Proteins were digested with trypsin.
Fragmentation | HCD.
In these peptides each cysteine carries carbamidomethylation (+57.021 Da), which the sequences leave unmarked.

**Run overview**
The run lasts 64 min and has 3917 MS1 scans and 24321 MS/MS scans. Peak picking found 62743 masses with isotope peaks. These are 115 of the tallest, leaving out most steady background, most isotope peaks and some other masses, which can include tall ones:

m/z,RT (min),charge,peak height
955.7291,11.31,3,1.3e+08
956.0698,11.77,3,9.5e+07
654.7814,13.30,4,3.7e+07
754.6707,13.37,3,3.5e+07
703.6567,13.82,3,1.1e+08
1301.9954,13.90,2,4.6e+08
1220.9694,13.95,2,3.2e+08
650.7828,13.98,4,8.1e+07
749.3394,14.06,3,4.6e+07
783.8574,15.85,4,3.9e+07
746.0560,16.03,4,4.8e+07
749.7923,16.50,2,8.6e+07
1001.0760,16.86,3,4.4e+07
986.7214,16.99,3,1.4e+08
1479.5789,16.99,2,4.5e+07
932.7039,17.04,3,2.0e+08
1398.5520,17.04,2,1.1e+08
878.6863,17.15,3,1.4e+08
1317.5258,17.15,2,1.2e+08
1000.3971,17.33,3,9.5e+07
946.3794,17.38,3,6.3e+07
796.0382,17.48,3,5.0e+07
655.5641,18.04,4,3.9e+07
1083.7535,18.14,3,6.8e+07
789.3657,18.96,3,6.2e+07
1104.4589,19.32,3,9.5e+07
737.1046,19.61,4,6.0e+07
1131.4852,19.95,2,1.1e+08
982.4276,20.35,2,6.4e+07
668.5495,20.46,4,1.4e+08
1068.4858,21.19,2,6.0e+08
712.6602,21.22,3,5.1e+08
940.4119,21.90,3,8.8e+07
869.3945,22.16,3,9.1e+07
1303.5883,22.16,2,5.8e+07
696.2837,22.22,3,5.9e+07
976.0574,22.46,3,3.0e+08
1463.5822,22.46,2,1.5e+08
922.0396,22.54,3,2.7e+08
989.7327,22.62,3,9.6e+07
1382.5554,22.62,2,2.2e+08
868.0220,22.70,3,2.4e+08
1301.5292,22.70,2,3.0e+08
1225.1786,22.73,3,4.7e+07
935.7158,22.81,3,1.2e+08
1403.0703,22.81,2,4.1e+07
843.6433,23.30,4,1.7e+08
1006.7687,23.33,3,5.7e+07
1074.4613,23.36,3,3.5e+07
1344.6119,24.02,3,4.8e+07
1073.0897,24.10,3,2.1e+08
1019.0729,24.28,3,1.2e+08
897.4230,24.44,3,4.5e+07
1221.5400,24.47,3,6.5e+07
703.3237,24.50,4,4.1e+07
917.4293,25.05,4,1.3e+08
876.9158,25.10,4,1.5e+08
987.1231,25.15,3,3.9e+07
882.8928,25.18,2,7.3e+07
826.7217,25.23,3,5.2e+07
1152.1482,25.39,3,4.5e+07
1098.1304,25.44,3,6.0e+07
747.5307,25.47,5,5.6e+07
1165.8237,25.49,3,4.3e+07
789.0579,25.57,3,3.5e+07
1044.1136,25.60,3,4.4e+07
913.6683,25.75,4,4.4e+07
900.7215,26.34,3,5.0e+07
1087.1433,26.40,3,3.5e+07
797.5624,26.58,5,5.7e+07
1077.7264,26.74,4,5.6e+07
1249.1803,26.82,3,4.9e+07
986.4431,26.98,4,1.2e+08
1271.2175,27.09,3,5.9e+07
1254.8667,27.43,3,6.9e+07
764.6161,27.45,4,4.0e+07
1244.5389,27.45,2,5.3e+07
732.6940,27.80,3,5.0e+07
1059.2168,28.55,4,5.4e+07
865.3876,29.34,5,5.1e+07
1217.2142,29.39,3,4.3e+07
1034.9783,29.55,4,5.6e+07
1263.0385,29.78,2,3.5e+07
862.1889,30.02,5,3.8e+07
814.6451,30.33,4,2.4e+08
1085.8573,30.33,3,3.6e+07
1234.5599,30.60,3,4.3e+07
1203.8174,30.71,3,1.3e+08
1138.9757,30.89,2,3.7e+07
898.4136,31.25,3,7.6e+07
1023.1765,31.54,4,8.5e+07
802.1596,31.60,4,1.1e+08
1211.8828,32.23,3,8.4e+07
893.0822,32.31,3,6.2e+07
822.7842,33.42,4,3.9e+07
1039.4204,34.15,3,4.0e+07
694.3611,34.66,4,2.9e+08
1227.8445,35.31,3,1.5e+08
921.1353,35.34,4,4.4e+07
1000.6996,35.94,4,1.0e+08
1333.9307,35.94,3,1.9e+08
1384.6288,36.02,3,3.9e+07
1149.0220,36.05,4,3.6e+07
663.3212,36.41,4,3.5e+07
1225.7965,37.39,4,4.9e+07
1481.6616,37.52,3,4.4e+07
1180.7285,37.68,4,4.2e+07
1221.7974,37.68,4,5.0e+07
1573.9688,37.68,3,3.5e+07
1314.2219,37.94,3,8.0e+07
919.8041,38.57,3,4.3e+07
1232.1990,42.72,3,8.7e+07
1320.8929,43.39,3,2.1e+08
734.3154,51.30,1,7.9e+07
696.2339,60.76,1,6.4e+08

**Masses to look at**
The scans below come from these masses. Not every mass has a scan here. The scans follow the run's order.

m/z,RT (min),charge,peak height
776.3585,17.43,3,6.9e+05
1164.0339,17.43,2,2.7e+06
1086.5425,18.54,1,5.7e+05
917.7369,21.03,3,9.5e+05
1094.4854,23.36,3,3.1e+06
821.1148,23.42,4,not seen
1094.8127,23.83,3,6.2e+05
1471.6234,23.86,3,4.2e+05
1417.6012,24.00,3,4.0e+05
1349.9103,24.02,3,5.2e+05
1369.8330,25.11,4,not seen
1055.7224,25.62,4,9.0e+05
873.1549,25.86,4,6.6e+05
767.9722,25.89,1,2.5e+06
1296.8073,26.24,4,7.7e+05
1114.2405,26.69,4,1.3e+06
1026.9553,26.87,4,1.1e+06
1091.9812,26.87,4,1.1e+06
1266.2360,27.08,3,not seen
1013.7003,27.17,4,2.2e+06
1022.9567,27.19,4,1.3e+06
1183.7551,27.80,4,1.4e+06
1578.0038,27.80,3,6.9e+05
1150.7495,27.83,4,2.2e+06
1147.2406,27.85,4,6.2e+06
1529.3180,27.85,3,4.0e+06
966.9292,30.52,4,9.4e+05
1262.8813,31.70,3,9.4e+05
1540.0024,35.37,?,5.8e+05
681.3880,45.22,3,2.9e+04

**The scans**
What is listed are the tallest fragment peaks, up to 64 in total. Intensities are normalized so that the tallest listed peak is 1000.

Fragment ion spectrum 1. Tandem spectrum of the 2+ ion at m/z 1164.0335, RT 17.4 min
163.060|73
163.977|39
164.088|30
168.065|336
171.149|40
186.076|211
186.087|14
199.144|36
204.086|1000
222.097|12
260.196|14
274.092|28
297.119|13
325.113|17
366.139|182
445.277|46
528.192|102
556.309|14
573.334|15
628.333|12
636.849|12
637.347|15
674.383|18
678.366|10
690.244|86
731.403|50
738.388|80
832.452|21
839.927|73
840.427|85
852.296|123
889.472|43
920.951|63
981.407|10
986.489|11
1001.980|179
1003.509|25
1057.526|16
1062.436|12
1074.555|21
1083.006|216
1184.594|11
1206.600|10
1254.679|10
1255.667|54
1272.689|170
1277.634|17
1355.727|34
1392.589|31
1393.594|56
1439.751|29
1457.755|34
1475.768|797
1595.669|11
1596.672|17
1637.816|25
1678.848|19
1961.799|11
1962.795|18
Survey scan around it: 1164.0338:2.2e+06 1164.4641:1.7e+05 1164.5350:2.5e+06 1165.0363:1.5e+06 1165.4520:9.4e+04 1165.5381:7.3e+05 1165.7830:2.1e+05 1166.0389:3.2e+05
Call: VVAN(HexNAc2Hex4)GTGTQGQLK (90%)
Explained peaks:
260.196 → y2
445.277 → y4
573.334 → y5
674.383 → y6
731.403 → y7
832.452 → y8
889.472 → y9
1003.509 → y10
1074.555 → y11
199.144 → b2
556.309 → y5-NH3
986.489 → y10-NH3
1057.526 → y11-NH3
171.149 → a2
168.065 → oxonium HexNAc-2H2O
186.076 → oxonium HexNAc-H2O
204.086 → oxonium HexNAc
366.139 → oxonium HexHexNAc
528.192 → oxonium Hex2HexNAc
636.849 → Y0 2+
738.388 → Y1 2+
839.927 → Y2 2+
920.951 → Y3 2+
1001.980 → Y4 2+
1083.006 → Y5 2+
1272.689 → Y0
1475.768 → Y1
1678.848 → Y2
186.087 → AN internal
637.347 → Y0 2+ 13C
840.427 → Y2 2+ 13C

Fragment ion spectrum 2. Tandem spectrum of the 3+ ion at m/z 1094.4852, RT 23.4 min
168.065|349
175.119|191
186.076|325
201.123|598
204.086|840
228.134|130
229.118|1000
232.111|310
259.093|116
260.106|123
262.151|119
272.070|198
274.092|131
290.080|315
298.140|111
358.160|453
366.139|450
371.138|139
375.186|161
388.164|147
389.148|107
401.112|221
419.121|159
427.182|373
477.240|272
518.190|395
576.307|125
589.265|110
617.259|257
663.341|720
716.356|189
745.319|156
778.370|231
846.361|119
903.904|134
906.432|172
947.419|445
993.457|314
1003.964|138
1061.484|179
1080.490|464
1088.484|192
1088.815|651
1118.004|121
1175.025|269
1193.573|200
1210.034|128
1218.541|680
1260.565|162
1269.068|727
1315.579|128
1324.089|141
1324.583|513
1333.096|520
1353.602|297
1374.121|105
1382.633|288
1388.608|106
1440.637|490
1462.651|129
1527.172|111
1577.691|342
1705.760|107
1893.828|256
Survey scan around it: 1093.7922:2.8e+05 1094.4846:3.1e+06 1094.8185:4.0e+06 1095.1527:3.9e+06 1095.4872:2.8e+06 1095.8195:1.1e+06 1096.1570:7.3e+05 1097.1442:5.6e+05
Call: VEECVQTSNNNISTQHSCLSSQDSVNTSR (99%)
Explained peaks:
175.119 → y1
262.151 → y2
477.240 → y4
576.307 → y5
663.341 → y6
778.370 → y7
906.432 → y8
993.457 → y9
1080.490 → y10
1193.573 → y11
1353.602 → y12
1440.637 → y13
1577.691 → y14
1705.760 → y15
903.904 → y16 2+
1893.828 → y17
947.419 → y17 2+
1003.964 → y18 2+
1118.004 → y20 2+
1175.025 → y21 2+
1218.541 → y22 2+
1269.068 → y23 2+
1333.096 → y24 2+
1382.633 → y25 2+
1462.651 → y26 2+
1527.172 → y27 2+
229.118 → b2
358.160 → b3
518.190 → b4
617.259 → b5
745.319 → b6
846.361 → b7
1388.608 → b12
1210.034 → y22-NH3 2+
1324.089 → y24-H2O 2+
1324.583 → y24-NH3 2+
1374.121 → y25-NH3 2+
201.123 → a2
589.265 → a5
1088.484 → parent-H2O 3+
1088.815 → parent-NH3 3+
228.134 → VQ internal
232.111 → CV-CO internal
259.093 → EE internal
260.106 → CV internal
272.070 → EC-H2O internal
290.080 → EC internal
371.138 → ECV-H2O internal
388.164 → CVQ internal
389.148 → ECV internal
401.112 → EEC-H2O internal
419.121 → EEC internal

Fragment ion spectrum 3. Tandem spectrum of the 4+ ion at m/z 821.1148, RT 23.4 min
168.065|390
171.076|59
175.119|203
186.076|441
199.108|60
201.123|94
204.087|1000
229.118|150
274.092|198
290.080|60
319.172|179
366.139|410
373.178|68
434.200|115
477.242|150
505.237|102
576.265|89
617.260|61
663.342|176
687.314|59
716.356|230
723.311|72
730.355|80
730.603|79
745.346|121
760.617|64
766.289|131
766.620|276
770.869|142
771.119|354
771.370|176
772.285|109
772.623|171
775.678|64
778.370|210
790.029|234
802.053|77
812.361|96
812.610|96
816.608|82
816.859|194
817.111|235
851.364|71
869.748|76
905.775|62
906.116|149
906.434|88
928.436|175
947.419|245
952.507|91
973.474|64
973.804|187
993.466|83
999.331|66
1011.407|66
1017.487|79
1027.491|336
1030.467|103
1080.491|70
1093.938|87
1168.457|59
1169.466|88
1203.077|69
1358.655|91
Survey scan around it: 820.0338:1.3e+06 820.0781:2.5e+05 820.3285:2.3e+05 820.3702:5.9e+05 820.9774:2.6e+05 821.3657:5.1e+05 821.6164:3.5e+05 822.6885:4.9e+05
Same neutral mass as scan 2, in a different charge state and at about the same time. Shared peaks include scan 2's y1, y4, y6, y7, y8, y9, y10 and y17 2+.
Call: VEECVQTSNNNISTQHSCLSSQDSVNTSR (90%)
Explained peaks:
175.119 → y1
477.242 → y4
663.342 → y6
778.370 → y7
906.434 → y8
993.466 → y9
1080.491 → y10
947.419 → y17 2+
229.118 → b2
617.260 → b5
201.123 → a2
816.608 → parent-H2O 4+
816.859 → parent-NH3 4+
817.111 → parent-NH3 4+ 13C

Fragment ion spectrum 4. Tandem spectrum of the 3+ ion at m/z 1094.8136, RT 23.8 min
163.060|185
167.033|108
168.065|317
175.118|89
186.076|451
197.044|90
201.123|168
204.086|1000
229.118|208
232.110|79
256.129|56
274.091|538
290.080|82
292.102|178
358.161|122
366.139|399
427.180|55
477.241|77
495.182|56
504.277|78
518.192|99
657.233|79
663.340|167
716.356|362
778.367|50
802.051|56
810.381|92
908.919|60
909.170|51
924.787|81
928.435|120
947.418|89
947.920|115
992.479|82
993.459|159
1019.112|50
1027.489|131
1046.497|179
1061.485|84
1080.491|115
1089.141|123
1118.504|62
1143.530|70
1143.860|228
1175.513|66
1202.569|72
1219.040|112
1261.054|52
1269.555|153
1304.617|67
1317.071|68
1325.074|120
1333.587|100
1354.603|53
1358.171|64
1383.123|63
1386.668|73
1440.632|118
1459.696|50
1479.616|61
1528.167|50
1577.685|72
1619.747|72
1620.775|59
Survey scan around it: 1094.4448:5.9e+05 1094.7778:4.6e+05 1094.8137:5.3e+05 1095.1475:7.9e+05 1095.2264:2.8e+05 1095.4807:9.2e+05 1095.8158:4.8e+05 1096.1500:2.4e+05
Against scan 2, this peptide measures about 0.99 Da heavier. Recurring here: scan 2's y1, y4, y6, y7, y9, y10, y13 and y17 2+. Shifted by that mass, divided by the ion's charge: scan 2's y20 2+ to 1118.504, y21 2+ to 1175.513, y22 2+ to 1219.040, y23 2+ to 1269.555, y24 2+ to 1333.587.
Call: VEECVQTSNNN(deam)ISTQHSCLSSQDSVNTSR (65%); VEECVQTSNN(deam)NISTQHSCLSSQDSVNTSR (20%)
Explained peaks for the first candidate:
175.118 → y1
477.241 → y4
663.340 → y6
778.367 → y7
993.459 → y9
1080.491 → y10
1440.632 → y13
947.418 → y17 2+
1061.485 → y19 2+
1118.504 → y20 2+
1175.513 → y21 2+
1219.040 → y22 2+
1269.555 → y23 2+
1333.587 → y24 2+
1383.123 → y25 2+
229.118 → b2
358.161 → b3
518.192 → b4
1577.685 → b14
1261.054 → y23-NH3 2+
1325.074 → y24-NH3 2+
201.123 → a2
1089.141 → parent-NH3 3+
947.920 → y17 2+ 13C

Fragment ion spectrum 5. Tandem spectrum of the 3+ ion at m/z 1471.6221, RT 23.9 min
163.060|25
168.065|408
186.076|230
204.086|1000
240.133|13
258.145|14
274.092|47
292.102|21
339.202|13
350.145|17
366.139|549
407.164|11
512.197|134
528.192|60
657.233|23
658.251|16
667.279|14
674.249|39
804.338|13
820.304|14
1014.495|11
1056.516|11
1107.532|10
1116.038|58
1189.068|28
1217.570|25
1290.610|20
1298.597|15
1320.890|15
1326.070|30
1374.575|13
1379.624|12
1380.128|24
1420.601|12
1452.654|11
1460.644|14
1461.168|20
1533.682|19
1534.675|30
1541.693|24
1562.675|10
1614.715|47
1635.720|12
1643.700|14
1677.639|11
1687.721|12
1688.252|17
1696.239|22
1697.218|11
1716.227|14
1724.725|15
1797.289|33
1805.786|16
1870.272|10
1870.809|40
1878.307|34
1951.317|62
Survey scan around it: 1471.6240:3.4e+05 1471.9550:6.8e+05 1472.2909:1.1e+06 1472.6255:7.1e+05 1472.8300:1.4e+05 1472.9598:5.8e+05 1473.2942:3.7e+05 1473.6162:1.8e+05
Call: none found

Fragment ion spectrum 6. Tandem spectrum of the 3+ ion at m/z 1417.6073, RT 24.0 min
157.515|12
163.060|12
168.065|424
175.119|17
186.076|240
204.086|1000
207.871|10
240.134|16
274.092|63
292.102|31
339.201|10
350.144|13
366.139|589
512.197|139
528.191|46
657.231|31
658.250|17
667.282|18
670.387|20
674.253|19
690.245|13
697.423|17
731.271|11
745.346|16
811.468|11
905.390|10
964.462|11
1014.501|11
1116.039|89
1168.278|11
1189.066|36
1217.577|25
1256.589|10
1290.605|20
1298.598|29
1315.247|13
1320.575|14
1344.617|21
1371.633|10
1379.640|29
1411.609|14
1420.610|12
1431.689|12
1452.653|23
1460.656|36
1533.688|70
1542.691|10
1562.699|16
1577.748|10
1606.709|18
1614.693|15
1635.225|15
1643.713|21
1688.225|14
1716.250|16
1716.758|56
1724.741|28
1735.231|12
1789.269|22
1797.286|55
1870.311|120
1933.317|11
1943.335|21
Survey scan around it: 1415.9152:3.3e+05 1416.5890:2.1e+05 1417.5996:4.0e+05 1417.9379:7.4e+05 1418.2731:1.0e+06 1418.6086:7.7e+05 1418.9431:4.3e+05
Call: VASVININPN(HexNAc4Hex6Fuc1NeuAc1)TTHSTGSCR via the M+1 peak (90%)
Explained peaks:
175.119 → y1
667.282 → y6
905.390 → y8
697.423 → b7
811.468 → b8
240.134 → b3-H2O
339.201 → b4-H2O
168.065 → oxonium HexNAc-2H2O
186.076 → oxonium HexNAc-H2O
204.086 → oxonium HexNAc
274.092 → oxonium NeuAc-H2O
292.102 → oxonium NeuAc
366.139 → oxonium HexHexNAc
512.197 → oxonium HexHexNAcFuc
528.191 → oxonium Hex2HexNAc
657.231 → oxonium HexHexNAcNeuAc
1014.501 → Y0 2+
1116.039 → Y1 2+
1189.066 → Y1+Fuc 2+
1217.577 → Y2 2+
1290.605 → Y2+Fuc 2+
1298.598 → Y3 2+
1379.640 → Y4 2+
1460.656 → Y5 2+

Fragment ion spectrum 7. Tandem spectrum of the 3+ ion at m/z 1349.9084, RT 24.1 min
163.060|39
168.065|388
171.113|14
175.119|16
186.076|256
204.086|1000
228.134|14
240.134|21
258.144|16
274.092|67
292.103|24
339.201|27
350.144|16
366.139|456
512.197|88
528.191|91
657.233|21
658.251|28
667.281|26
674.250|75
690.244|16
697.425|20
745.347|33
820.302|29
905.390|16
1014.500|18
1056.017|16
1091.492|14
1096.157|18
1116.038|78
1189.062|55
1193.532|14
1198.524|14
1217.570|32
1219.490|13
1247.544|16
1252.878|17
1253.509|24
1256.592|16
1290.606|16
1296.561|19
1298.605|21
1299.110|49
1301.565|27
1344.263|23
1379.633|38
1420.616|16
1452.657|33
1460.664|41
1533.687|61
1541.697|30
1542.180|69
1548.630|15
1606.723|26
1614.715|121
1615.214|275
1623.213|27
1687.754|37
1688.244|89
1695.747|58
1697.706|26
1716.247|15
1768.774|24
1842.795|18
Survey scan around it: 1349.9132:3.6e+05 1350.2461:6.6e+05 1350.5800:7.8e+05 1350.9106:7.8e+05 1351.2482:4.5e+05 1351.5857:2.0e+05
Call: VASVININPN(HexNAc3Hex6Fuc1NeuAc1)TTHSTGSCR via the M+1 peak (90%)
Explained peaks:
175.119 → y1
667.281 → y6
905.390 → y8
171.113 → b2
258.144 → b3
697.425 → b7
240.134 → b3-H2O
339.201 → b4-H2O
168.065 → oxonium HexNAc-2H2O
186.076 → oxonium HexNAc-H2O
204.086 → oxonium HexNAc
274.092 → oxonium NeuAc-H2O
292.103 → oxonium NeuAc
366.139 → oxonium HexHexNAc
512.197 → oxonium HexHexNAcFuc
528.191 → oxonium Hex2HexNAc
657.233 → oxonium HexHexNAcNeuAc
1014.500 → Y0 2+
1116.038 → Y1 2+
1189.062 → Y1+Fuc 2+
1217.570 → Y2 2+
1290.606 → Y2+Fuc 2+
1298.605 → Y3 2+
1379.633 → Y4 2+
1460.664 → Y5 2+
228.134 → IN internal
1299.110 → Y3 2+ 13C

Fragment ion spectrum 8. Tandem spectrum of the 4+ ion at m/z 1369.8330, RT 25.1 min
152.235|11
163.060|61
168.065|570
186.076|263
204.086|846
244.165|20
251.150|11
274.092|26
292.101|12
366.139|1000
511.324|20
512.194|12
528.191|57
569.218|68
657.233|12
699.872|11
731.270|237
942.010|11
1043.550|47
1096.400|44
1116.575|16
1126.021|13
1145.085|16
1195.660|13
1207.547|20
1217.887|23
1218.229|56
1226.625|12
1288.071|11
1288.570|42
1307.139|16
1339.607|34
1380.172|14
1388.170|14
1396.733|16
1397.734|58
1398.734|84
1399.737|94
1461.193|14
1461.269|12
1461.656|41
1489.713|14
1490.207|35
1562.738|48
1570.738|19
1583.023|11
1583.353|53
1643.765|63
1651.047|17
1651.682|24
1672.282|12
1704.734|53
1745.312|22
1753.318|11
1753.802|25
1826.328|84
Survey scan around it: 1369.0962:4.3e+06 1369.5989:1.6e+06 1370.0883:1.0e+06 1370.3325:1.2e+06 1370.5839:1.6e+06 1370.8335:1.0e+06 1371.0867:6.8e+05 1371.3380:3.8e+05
Call: unknown

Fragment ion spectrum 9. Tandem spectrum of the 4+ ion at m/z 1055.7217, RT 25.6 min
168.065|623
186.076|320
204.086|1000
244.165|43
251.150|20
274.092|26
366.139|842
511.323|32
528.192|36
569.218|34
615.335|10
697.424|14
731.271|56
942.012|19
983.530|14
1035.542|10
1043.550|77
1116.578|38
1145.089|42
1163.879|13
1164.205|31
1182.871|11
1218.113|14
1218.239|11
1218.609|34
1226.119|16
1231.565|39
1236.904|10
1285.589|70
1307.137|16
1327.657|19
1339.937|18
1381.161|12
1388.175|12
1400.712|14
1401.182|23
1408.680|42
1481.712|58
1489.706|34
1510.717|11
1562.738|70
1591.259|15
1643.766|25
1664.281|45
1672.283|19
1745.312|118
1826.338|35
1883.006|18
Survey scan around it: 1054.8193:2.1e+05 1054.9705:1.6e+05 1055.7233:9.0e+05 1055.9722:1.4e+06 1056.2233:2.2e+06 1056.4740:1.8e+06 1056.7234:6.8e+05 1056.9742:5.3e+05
Call: LHINHNN(HexNAc6Hex6Fuc1)LTESVGPLPK (90%)
Explained peaks:
244.165 → y2
511.323 → y5
697.424 → y7
251.150 → b2
615.335 → b5
168.065 → oxonium HexNAc-2H2O
186.076 → oxonium HexNAc-H2O
204.086 → oxonium HexNAc
366.139 → oxonium HexHexNAc
528.192 → oxonium Hex2HexNAc
942.012 → Y0 2+
1043.550 → Y1 2+
1116.578 → Y1+Fuc 2+
1145.089 → Y2 2+
1218.113 → Y2+Fuc 2+
1226.119 → Y3 2+
1307.137 → Y4 2+
1388.175 → Y5 2+
1883.006 → Y0
1218.609 → Y2+Fuc 2+ 13C

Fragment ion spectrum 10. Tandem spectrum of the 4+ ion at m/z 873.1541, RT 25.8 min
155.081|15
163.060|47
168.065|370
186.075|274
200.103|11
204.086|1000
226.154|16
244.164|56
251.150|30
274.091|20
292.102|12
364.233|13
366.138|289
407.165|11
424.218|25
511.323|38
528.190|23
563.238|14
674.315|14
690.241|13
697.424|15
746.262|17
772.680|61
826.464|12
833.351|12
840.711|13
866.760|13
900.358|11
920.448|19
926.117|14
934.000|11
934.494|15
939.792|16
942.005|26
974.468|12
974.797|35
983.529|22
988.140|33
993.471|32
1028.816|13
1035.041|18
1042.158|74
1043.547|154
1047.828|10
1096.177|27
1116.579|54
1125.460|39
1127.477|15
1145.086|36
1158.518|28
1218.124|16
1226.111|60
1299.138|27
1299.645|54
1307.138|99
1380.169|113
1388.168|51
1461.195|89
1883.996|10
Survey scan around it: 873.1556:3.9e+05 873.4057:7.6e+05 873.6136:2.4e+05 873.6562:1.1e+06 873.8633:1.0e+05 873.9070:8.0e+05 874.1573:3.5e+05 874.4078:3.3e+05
Call: LHINHNNLTESVGPLPK plus an N-glycan near 1607 Da; its composition is open (90%)
Explained peaks:
244.164 → y2
511.323 → y5
697.424 → y7
826.464 → y8
251.150 → b2
364.233 → b3
226.154 → y2-H2O
168.065 → oxonium HexNAc-2H2O
186.075 → oxonium HexNAc-H2O
204.086 → oxonium HexNAc
366.138 → oxonium HexHexNAc
528.190 → oxonium Hex2HexNAc
942.005 → Y0 2+
1043.547 → Y1 2+
1116.579 → Y1+Fuc 2+
1145.086 → Y2 2+
1218.124 → Y2+Fuc 2+
1226.111 → Y3 2+
1307.138 → Y4 2+
1388.168 → Y5 2+
155.081 → GP internal

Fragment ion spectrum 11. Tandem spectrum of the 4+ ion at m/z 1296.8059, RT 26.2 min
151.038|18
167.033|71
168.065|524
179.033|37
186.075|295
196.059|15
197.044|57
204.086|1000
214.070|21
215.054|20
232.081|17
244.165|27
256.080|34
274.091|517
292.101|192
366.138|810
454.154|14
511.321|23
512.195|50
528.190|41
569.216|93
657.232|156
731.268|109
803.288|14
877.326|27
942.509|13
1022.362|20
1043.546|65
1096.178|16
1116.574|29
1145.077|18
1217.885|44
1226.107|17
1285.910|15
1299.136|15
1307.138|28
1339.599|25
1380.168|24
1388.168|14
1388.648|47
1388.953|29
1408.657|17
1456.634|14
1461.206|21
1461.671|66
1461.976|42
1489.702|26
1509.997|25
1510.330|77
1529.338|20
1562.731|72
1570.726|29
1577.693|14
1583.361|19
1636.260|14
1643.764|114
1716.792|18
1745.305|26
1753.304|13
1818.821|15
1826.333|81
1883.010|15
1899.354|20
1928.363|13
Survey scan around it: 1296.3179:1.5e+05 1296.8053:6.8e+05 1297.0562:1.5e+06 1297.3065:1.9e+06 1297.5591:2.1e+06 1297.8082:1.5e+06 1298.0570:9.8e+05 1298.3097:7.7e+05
Call: no reliable match

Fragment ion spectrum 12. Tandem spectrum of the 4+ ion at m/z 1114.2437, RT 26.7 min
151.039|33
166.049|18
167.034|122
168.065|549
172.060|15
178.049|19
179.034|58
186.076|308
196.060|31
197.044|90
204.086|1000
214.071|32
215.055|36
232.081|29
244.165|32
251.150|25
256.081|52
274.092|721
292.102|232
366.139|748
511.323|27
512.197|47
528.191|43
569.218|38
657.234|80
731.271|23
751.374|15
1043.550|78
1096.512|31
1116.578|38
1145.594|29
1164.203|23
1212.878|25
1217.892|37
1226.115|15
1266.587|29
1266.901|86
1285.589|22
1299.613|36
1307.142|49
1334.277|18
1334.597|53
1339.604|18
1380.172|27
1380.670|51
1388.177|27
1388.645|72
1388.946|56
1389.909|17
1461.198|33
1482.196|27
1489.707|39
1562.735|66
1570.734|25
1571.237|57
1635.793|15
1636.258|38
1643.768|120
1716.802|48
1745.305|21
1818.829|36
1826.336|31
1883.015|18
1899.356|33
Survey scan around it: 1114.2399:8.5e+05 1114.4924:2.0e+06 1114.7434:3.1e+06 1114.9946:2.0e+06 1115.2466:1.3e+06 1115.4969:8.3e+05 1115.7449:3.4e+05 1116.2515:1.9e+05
Call: unassigned

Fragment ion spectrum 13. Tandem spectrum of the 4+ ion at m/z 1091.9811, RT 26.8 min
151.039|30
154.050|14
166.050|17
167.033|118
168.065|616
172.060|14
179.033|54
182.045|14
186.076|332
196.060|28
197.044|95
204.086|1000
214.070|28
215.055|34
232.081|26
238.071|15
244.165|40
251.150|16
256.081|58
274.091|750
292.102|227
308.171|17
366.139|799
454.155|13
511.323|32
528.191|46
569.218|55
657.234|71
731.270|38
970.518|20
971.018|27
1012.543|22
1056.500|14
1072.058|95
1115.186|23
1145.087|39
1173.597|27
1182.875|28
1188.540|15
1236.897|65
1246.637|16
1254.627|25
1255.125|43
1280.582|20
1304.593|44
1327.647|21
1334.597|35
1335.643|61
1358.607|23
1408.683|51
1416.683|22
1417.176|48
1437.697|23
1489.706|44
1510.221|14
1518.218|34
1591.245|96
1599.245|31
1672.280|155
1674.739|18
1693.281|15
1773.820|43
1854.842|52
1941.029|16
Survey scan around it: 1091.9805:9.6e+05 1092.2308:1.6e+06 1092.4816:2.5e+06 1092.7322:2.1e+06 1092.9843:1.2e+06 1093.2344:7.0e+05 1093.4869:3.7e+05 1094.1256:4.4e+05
Call: unknown

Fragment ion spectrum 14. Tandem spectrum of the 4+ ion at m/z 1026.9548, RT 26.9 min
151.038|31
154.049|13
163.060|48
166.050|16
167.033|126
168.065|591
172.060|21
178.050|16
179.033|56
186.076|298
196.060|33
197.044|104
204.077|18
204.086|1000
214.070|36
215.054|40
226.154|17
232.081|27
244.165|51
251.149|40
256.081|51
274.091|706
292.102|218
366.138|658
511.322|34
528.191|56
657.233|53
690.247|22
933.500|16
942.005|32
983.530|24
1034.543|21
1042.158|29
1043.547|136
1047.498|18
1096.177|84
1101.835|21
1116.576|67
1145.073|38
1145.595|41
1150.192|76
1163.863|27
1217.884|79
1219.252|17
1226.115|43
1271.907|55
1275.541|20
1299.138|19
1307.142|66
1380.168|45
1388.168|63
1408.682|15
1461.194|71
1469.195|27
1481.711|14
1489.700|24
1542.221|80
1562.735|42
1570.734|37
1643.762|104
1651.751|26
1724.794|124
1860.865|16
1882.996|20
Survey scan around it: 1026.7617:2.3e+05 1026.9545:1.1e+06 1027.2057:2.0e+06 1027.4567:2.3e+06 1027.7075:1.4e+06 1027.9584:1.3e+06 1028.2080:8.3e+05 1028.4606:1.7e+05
Call: no peptide assigned

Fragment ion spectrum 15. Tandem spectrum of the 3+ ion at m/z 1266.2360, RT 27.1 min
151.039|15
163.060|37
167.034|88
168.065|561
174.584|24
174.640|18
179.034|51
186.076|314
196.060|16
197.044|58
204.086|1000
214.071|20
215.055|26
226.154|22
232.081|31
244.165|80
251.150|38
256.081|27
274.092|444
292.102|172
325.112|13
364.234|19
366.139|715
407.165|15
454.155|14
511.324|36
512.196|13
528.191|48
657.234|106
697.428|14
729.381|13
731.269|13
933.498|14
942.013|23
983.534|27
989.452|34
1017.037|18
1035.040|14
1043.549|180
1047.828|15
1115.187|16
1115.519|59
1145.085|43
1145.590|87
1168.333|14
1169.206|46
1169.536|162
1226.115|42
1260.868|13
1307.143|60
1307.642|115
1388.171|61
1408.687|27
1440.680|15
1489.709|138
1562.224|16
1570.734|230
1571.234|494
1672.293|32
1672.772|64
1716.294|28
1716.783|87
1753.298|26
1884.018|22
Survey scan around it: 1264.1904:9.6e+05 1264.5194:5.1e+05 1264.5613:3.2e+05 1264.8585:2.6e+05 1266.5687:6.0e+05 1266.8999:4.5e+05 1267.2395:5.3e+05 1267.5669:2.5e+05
Call: LHINHNNLTESVGPLPK carrying about 1914 Da of N-glycan of unsettled composition (90%)
Explained peaks:
244.165 → y2
511.324 → y5
697.428 → y7
251.150 → b2
364.234 → b3
729.381 → b6
226.154 → y2-H2O
168.065 → oxonium HexNAc-2H2O
186.076 → oxonium HexNAc-H2O
204.086 → oxonium HexNAc
274.092 → oxonium NeuAc-H2O
292.102 → oxonium NeuAc
366.139 → oxonium HexHexNAc
528.191 → oxonium Hex2HexNAc
657.234 → oxonium HexHexNAcNeuAc
942.013 → Y0 2+
1043.549 → Y1 2+
1145.085 → Y2 2+
1226.115 → Y3 2+
1307.143 → Y4 2+
1388.171 → Y5 2+
1145.590 → Y2 2+ 13C
1307.642 → Y4 2+ 13C

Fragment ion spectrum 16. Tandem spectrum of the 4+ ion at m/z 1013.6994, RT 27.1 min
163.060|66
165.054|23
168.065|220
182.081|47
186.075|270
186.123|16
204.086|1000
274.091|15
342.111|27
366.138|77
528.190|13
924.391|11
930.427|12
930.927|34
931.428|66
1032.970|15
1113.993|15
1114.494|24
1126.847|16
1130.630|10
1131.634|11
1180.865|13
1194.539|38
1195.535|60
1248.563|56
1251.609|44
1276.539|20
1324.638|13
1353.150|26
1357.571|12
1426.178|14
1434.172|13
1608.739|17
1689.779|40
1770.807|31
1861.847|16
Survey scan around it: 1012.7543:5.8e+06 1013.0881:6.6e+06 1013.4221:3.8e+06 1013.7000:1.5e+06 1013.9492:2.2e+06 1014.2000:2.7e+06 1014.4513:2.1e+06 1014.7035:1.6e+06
Call: none found

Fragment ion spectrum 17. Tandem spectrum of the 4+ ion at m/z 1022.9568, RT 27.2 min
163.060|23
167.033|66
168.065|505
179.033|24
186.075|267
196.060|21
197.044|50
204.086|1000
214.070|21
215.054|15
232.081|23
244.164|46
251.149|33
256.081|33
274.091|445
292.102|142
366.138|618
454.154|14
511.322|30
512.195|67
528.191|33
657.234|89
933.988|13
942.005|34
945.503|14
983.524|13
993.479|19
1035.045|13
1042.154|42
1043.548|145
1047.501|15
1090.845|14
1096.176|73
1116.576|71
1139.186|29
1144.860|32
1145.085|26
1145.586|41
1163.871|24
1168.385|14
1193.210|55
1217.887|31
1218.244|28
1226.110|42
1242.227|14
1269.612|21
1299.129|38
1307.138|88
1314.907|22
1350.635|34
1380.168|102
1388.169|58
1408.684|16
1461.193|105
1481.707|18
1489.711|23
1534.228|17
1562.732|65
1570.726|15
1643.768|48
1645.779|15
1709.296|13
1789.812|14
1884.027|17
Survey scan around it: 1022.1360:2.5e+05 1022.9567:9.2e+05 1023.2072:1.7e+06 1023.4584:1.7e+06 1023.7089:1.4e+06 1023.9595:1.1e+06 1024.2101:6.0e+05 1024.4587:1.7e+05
Call: not identified

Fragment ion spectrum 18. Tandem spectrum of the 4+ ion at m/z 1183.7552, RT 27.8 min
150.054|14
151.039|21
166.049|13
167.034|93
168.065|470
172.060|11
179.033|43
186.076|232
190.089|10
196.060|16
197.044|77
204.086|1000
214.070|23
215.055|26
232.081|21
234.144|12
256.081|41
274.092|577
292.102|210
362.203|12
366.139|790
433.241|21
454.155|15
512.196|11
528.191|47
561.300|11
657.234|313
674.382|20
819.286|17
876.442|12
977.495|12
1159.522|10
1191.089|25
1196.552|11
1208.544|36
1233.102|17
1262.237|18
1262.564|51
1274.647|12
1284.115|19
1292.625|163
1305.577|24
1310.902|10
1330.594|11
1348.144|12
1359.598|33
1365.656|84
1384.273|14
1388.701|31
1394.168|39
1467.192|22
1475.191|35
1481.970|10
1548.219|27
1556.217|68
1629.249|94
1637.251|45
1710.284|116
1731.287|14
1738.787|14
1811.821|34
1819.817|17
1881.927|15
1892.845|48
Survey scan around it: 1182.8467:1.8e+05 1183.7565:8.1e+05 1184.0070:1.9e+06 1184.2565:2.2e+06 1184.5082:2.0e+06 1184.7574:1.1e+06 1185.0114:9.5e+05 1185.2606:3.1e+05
Call: NN(HexNAc4Hex5Fuc1NeuAc2)ATVHEQVGGPSLTSDLQAQSK (90%)
Explained peaks:
234.144 → y2
362.203 → y3
433.241 → y4
561.300 → y5
674.382 → y6
876.442 → y8
977.495 → y9
1274.647 → y12
1388.701 → y14
1881.927 → y18
168.065 → oxonium HexNAc-2H2O
186.076 → oxonium HexNAc-H2O
204.086 → oxonium HexNAc
274.092 → oxonium NeuAc-H2O
292.102 → oxonium NeuAc
366.139 → oxonium HexHexNAc
512.196 → oxonium HexHexNAcFuc
528.191 → oxonium Hex2HexNAc
657.234 → oxonium HexHexNAcNeuAc
1191.089 → Y0 2+
1292.625 → Y1 2+
1365.656 → Y1+Fuc 2+
1394.168 → Y2 2+
1467.192 → Y2+Fuc 2+
1475.191 → Y3 2+
1556.217 → Y4 2+
1637.251 → Y5 2+

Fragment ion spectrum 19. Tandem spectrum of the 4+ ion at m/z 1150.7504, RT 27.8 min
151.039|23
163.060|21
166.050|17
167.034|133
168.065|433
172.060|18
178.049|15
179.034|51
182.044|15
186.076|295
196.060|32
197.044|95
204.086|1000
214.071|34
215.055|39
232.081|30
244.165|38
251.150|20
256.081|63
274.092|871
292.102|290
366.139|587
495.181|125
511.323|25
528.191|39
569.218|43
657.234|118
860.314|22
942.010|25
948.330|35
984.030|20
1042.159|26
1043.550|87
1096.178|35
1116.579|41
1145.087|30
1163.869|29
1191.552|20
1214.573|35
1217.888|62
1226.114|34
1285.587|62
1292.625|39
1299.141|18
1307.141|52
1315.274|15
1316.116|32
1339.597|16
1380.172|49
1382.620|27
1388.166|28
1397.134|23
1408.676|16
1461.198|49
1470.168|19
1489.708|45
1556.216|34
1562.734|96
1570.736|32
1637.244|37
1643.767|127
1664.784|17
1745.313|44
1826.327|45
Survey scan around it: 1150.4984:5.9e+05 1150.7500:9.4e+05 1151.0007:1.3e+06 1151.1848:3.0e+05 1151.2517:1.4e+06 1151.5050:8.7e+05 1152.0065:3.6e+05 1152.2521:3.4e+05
Call: none found

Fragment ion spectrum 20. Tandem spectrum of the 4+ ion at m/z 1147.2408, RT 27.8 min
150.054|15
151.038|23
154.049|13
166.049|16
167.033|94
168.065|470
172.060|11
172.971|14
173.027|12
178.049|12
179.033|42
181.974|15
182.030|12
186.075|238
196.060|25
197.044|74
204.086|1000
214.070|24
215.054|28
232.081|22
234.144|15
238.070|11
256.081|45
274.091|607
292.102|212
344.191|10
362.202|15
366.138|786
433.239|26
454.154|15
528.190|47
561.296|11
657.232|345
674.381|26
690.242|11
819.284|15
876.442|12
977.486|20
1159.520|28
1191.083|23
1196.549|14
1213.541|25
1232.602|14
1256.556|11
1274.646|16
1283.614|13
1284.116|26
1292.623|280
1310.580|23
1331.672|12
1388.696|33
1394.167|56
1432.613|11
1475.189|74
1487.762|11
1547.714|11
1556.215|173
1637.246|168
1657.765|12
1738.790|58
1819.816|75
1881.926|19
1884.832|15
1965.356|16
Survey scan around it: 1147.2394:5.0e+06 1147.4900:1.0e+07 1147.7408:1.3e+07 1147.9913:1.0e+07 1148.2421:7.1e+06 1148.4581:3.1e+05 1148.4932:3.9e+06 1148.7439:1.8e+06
Call: NN(HexNAc4Hex5NeuAc2)ATVHEQVGGPSLTSDLQAQSK (90%)
Explained peaks:
234.144 → y2
362.202 → y3
433.239 → y4
561.296 → y5
674.381 → y6
876.442 → y8
977.486 → y9
1274.646 → y12
1331.672 → y13
1388.696 → y14
1487.762 → y15
1881.926 → y18
344.191 → y3-H2O
168.065 → oxonium HexNAc-2H2O
186.075 → oxonium HexNAc-H2O
204.086 → oxonium HexNAc
274.091 → oxonium NeuAc-H2O
292.102 → oxonium NeuAc
366.138 → oxonium HexHexNAc
528.190 → oxonium Hex2HexNAc
657.232 → oxonium HexHexNAcNeuAc
1191.083 → Y0 2+
1292.623 → Y1 2+
1394.167 → Y2 2+
1475.189 → Y3 2+
1556.215 → Y4 2+
1637.246 → Y5 2+

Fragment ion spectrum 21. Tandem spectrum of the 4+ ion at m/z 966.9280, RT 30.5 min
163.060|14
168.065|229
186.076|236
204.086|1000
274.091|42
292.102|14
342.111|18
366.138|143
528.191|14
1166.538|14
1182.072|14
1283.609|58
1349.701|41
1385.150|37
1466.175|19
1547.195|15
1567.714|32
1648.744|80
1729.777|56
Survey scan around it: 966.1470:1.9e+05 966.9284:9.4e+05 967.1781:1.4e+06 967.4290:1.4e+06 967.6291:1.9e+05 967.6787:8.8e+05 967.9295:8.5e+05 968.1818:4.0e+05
Call: unidentified

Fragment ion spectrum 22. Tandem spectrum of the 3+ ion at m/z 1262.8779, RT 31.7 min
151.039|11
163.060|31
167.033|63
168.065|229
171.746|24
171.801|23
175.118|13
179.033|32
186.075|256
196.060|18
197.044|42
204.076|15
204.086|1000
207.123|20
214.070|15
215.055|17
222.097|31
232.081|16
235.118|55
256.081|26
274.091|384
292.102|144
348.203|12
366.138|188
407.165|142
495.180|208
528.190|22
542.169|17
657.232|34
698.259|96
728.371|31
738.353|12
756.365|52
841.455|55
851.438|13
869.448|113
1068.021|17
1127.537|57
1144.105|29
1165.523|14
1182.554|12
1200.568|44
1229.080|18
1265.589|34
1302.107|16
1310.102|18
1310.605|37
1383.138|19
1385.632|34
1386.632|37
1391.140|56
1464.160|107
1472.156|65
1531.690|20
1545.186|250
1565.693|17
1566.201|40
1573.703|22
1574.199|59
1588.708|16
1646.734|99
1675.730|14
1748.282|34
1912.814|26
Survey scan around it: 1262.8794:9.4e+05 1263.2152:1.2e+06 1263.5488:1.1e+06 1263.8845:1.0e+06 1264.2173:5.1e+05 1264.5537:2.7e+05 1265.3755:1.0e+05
Call: unassigned

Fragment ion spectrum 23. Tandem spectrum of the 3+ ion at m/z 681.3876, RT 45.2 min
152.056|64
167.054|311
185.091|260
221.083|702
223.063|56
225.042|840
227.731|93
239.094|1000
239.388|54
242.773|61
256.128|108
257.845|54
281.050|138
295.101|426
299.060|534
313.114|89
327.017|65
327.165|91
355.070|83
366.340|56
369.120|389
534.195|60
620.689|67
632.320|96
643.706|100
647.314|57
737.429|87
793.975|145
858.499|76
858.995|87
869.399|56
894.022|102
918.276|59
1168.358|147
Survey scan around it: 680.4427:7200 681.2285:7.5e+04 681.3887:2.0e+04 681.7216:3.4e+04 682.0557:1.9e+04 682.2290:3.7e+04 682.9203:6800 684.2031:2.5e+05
Call: (ac)-AAAAELSLLEKSLGLSKGNK (90%)
Explained peaks:
737.429 → y14 2+
793.975 → y15 2+
858.499 → y16 2+
894.022 → y17 2+
643.706 → y19 3+
185.091 → b2
256.128 → b3
327.165 → b4
858.995 → y16 2+ 13C

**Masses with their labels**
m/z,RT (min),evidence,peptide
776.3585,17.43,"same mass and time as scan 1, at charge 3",VVAN(HexNAc2Hex4)GTGTQGQLK
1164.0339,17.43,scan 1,VVAN(HexNAc2Hex4)GTGTQGQLK
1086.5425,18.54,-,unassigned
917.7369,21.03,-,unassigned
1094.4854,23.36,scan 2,VEECVQTSNNNISTQHSCLSSQDSVNTSR
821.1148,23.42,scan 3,VEECVQTSNNNISTQHSCLSSQDSVNTSR
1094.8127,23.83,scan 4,VEECVQTSNNN(deam)ISTQHSCLSSQDSVNTSR (site uncertain)
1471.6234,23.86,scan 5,unassigned
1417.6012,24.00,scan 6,VASVININPN(HexNAc4Hex6Fuc1NeuAc1)TTHSTGSCR via the M+1 peak
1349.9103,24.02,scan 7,VASVININPN(HexNAc3Hex6Fuc1NeuAc1)TTHSTGSCR via the M+1 peak
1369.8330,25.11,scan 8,unassigned
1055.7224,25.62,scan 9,LHINHNN(HexNAc6Hex6Fuc1)LTESVGPLPK
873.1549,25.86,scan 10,"LHINHNNLTESVGPLPK, glycosylated (about 1607 Da of glycan, composition uncertain)"
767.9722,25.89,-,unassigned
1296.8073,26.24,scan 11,unassigned
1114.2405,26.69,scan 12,unassigned
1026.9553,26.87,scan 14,unassigned
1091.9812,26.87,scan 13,unassigned
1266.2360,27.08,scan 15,"LHINHNNLTESVGPLPK with an N-glycan of about 1914 Da, composition not settled"
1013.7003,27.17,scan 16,unassigned
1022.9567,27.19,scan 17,unassigned
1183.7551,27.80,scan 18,NN(HexNAc4Hex5Fuc1NeuAc2)ATVHEQVGGPSLTSDLQAQSK
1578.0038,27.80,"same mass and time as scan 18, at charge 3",NN(HexNAc4Hex5Fuc1NeuAc2)ATVHEQVGGPSLTSDLQAQSK
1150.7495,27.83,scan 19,unassigned
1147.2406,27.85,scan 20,NN(HexNAc4Hex5NeuAc2)ATVHEQVGGPSLTSDLQAQSK
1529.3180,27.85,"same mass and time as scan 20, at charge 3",NN(HexNAc4Hex5NeuAc2)ATVHEQVGGPSLTSDLQAQSK
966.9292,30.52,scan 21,unassigned
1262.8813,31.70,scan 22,unassigned
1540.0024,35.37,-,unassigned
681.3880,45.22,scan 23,(ac)-AAAAELSLLEKSLGLSKGNK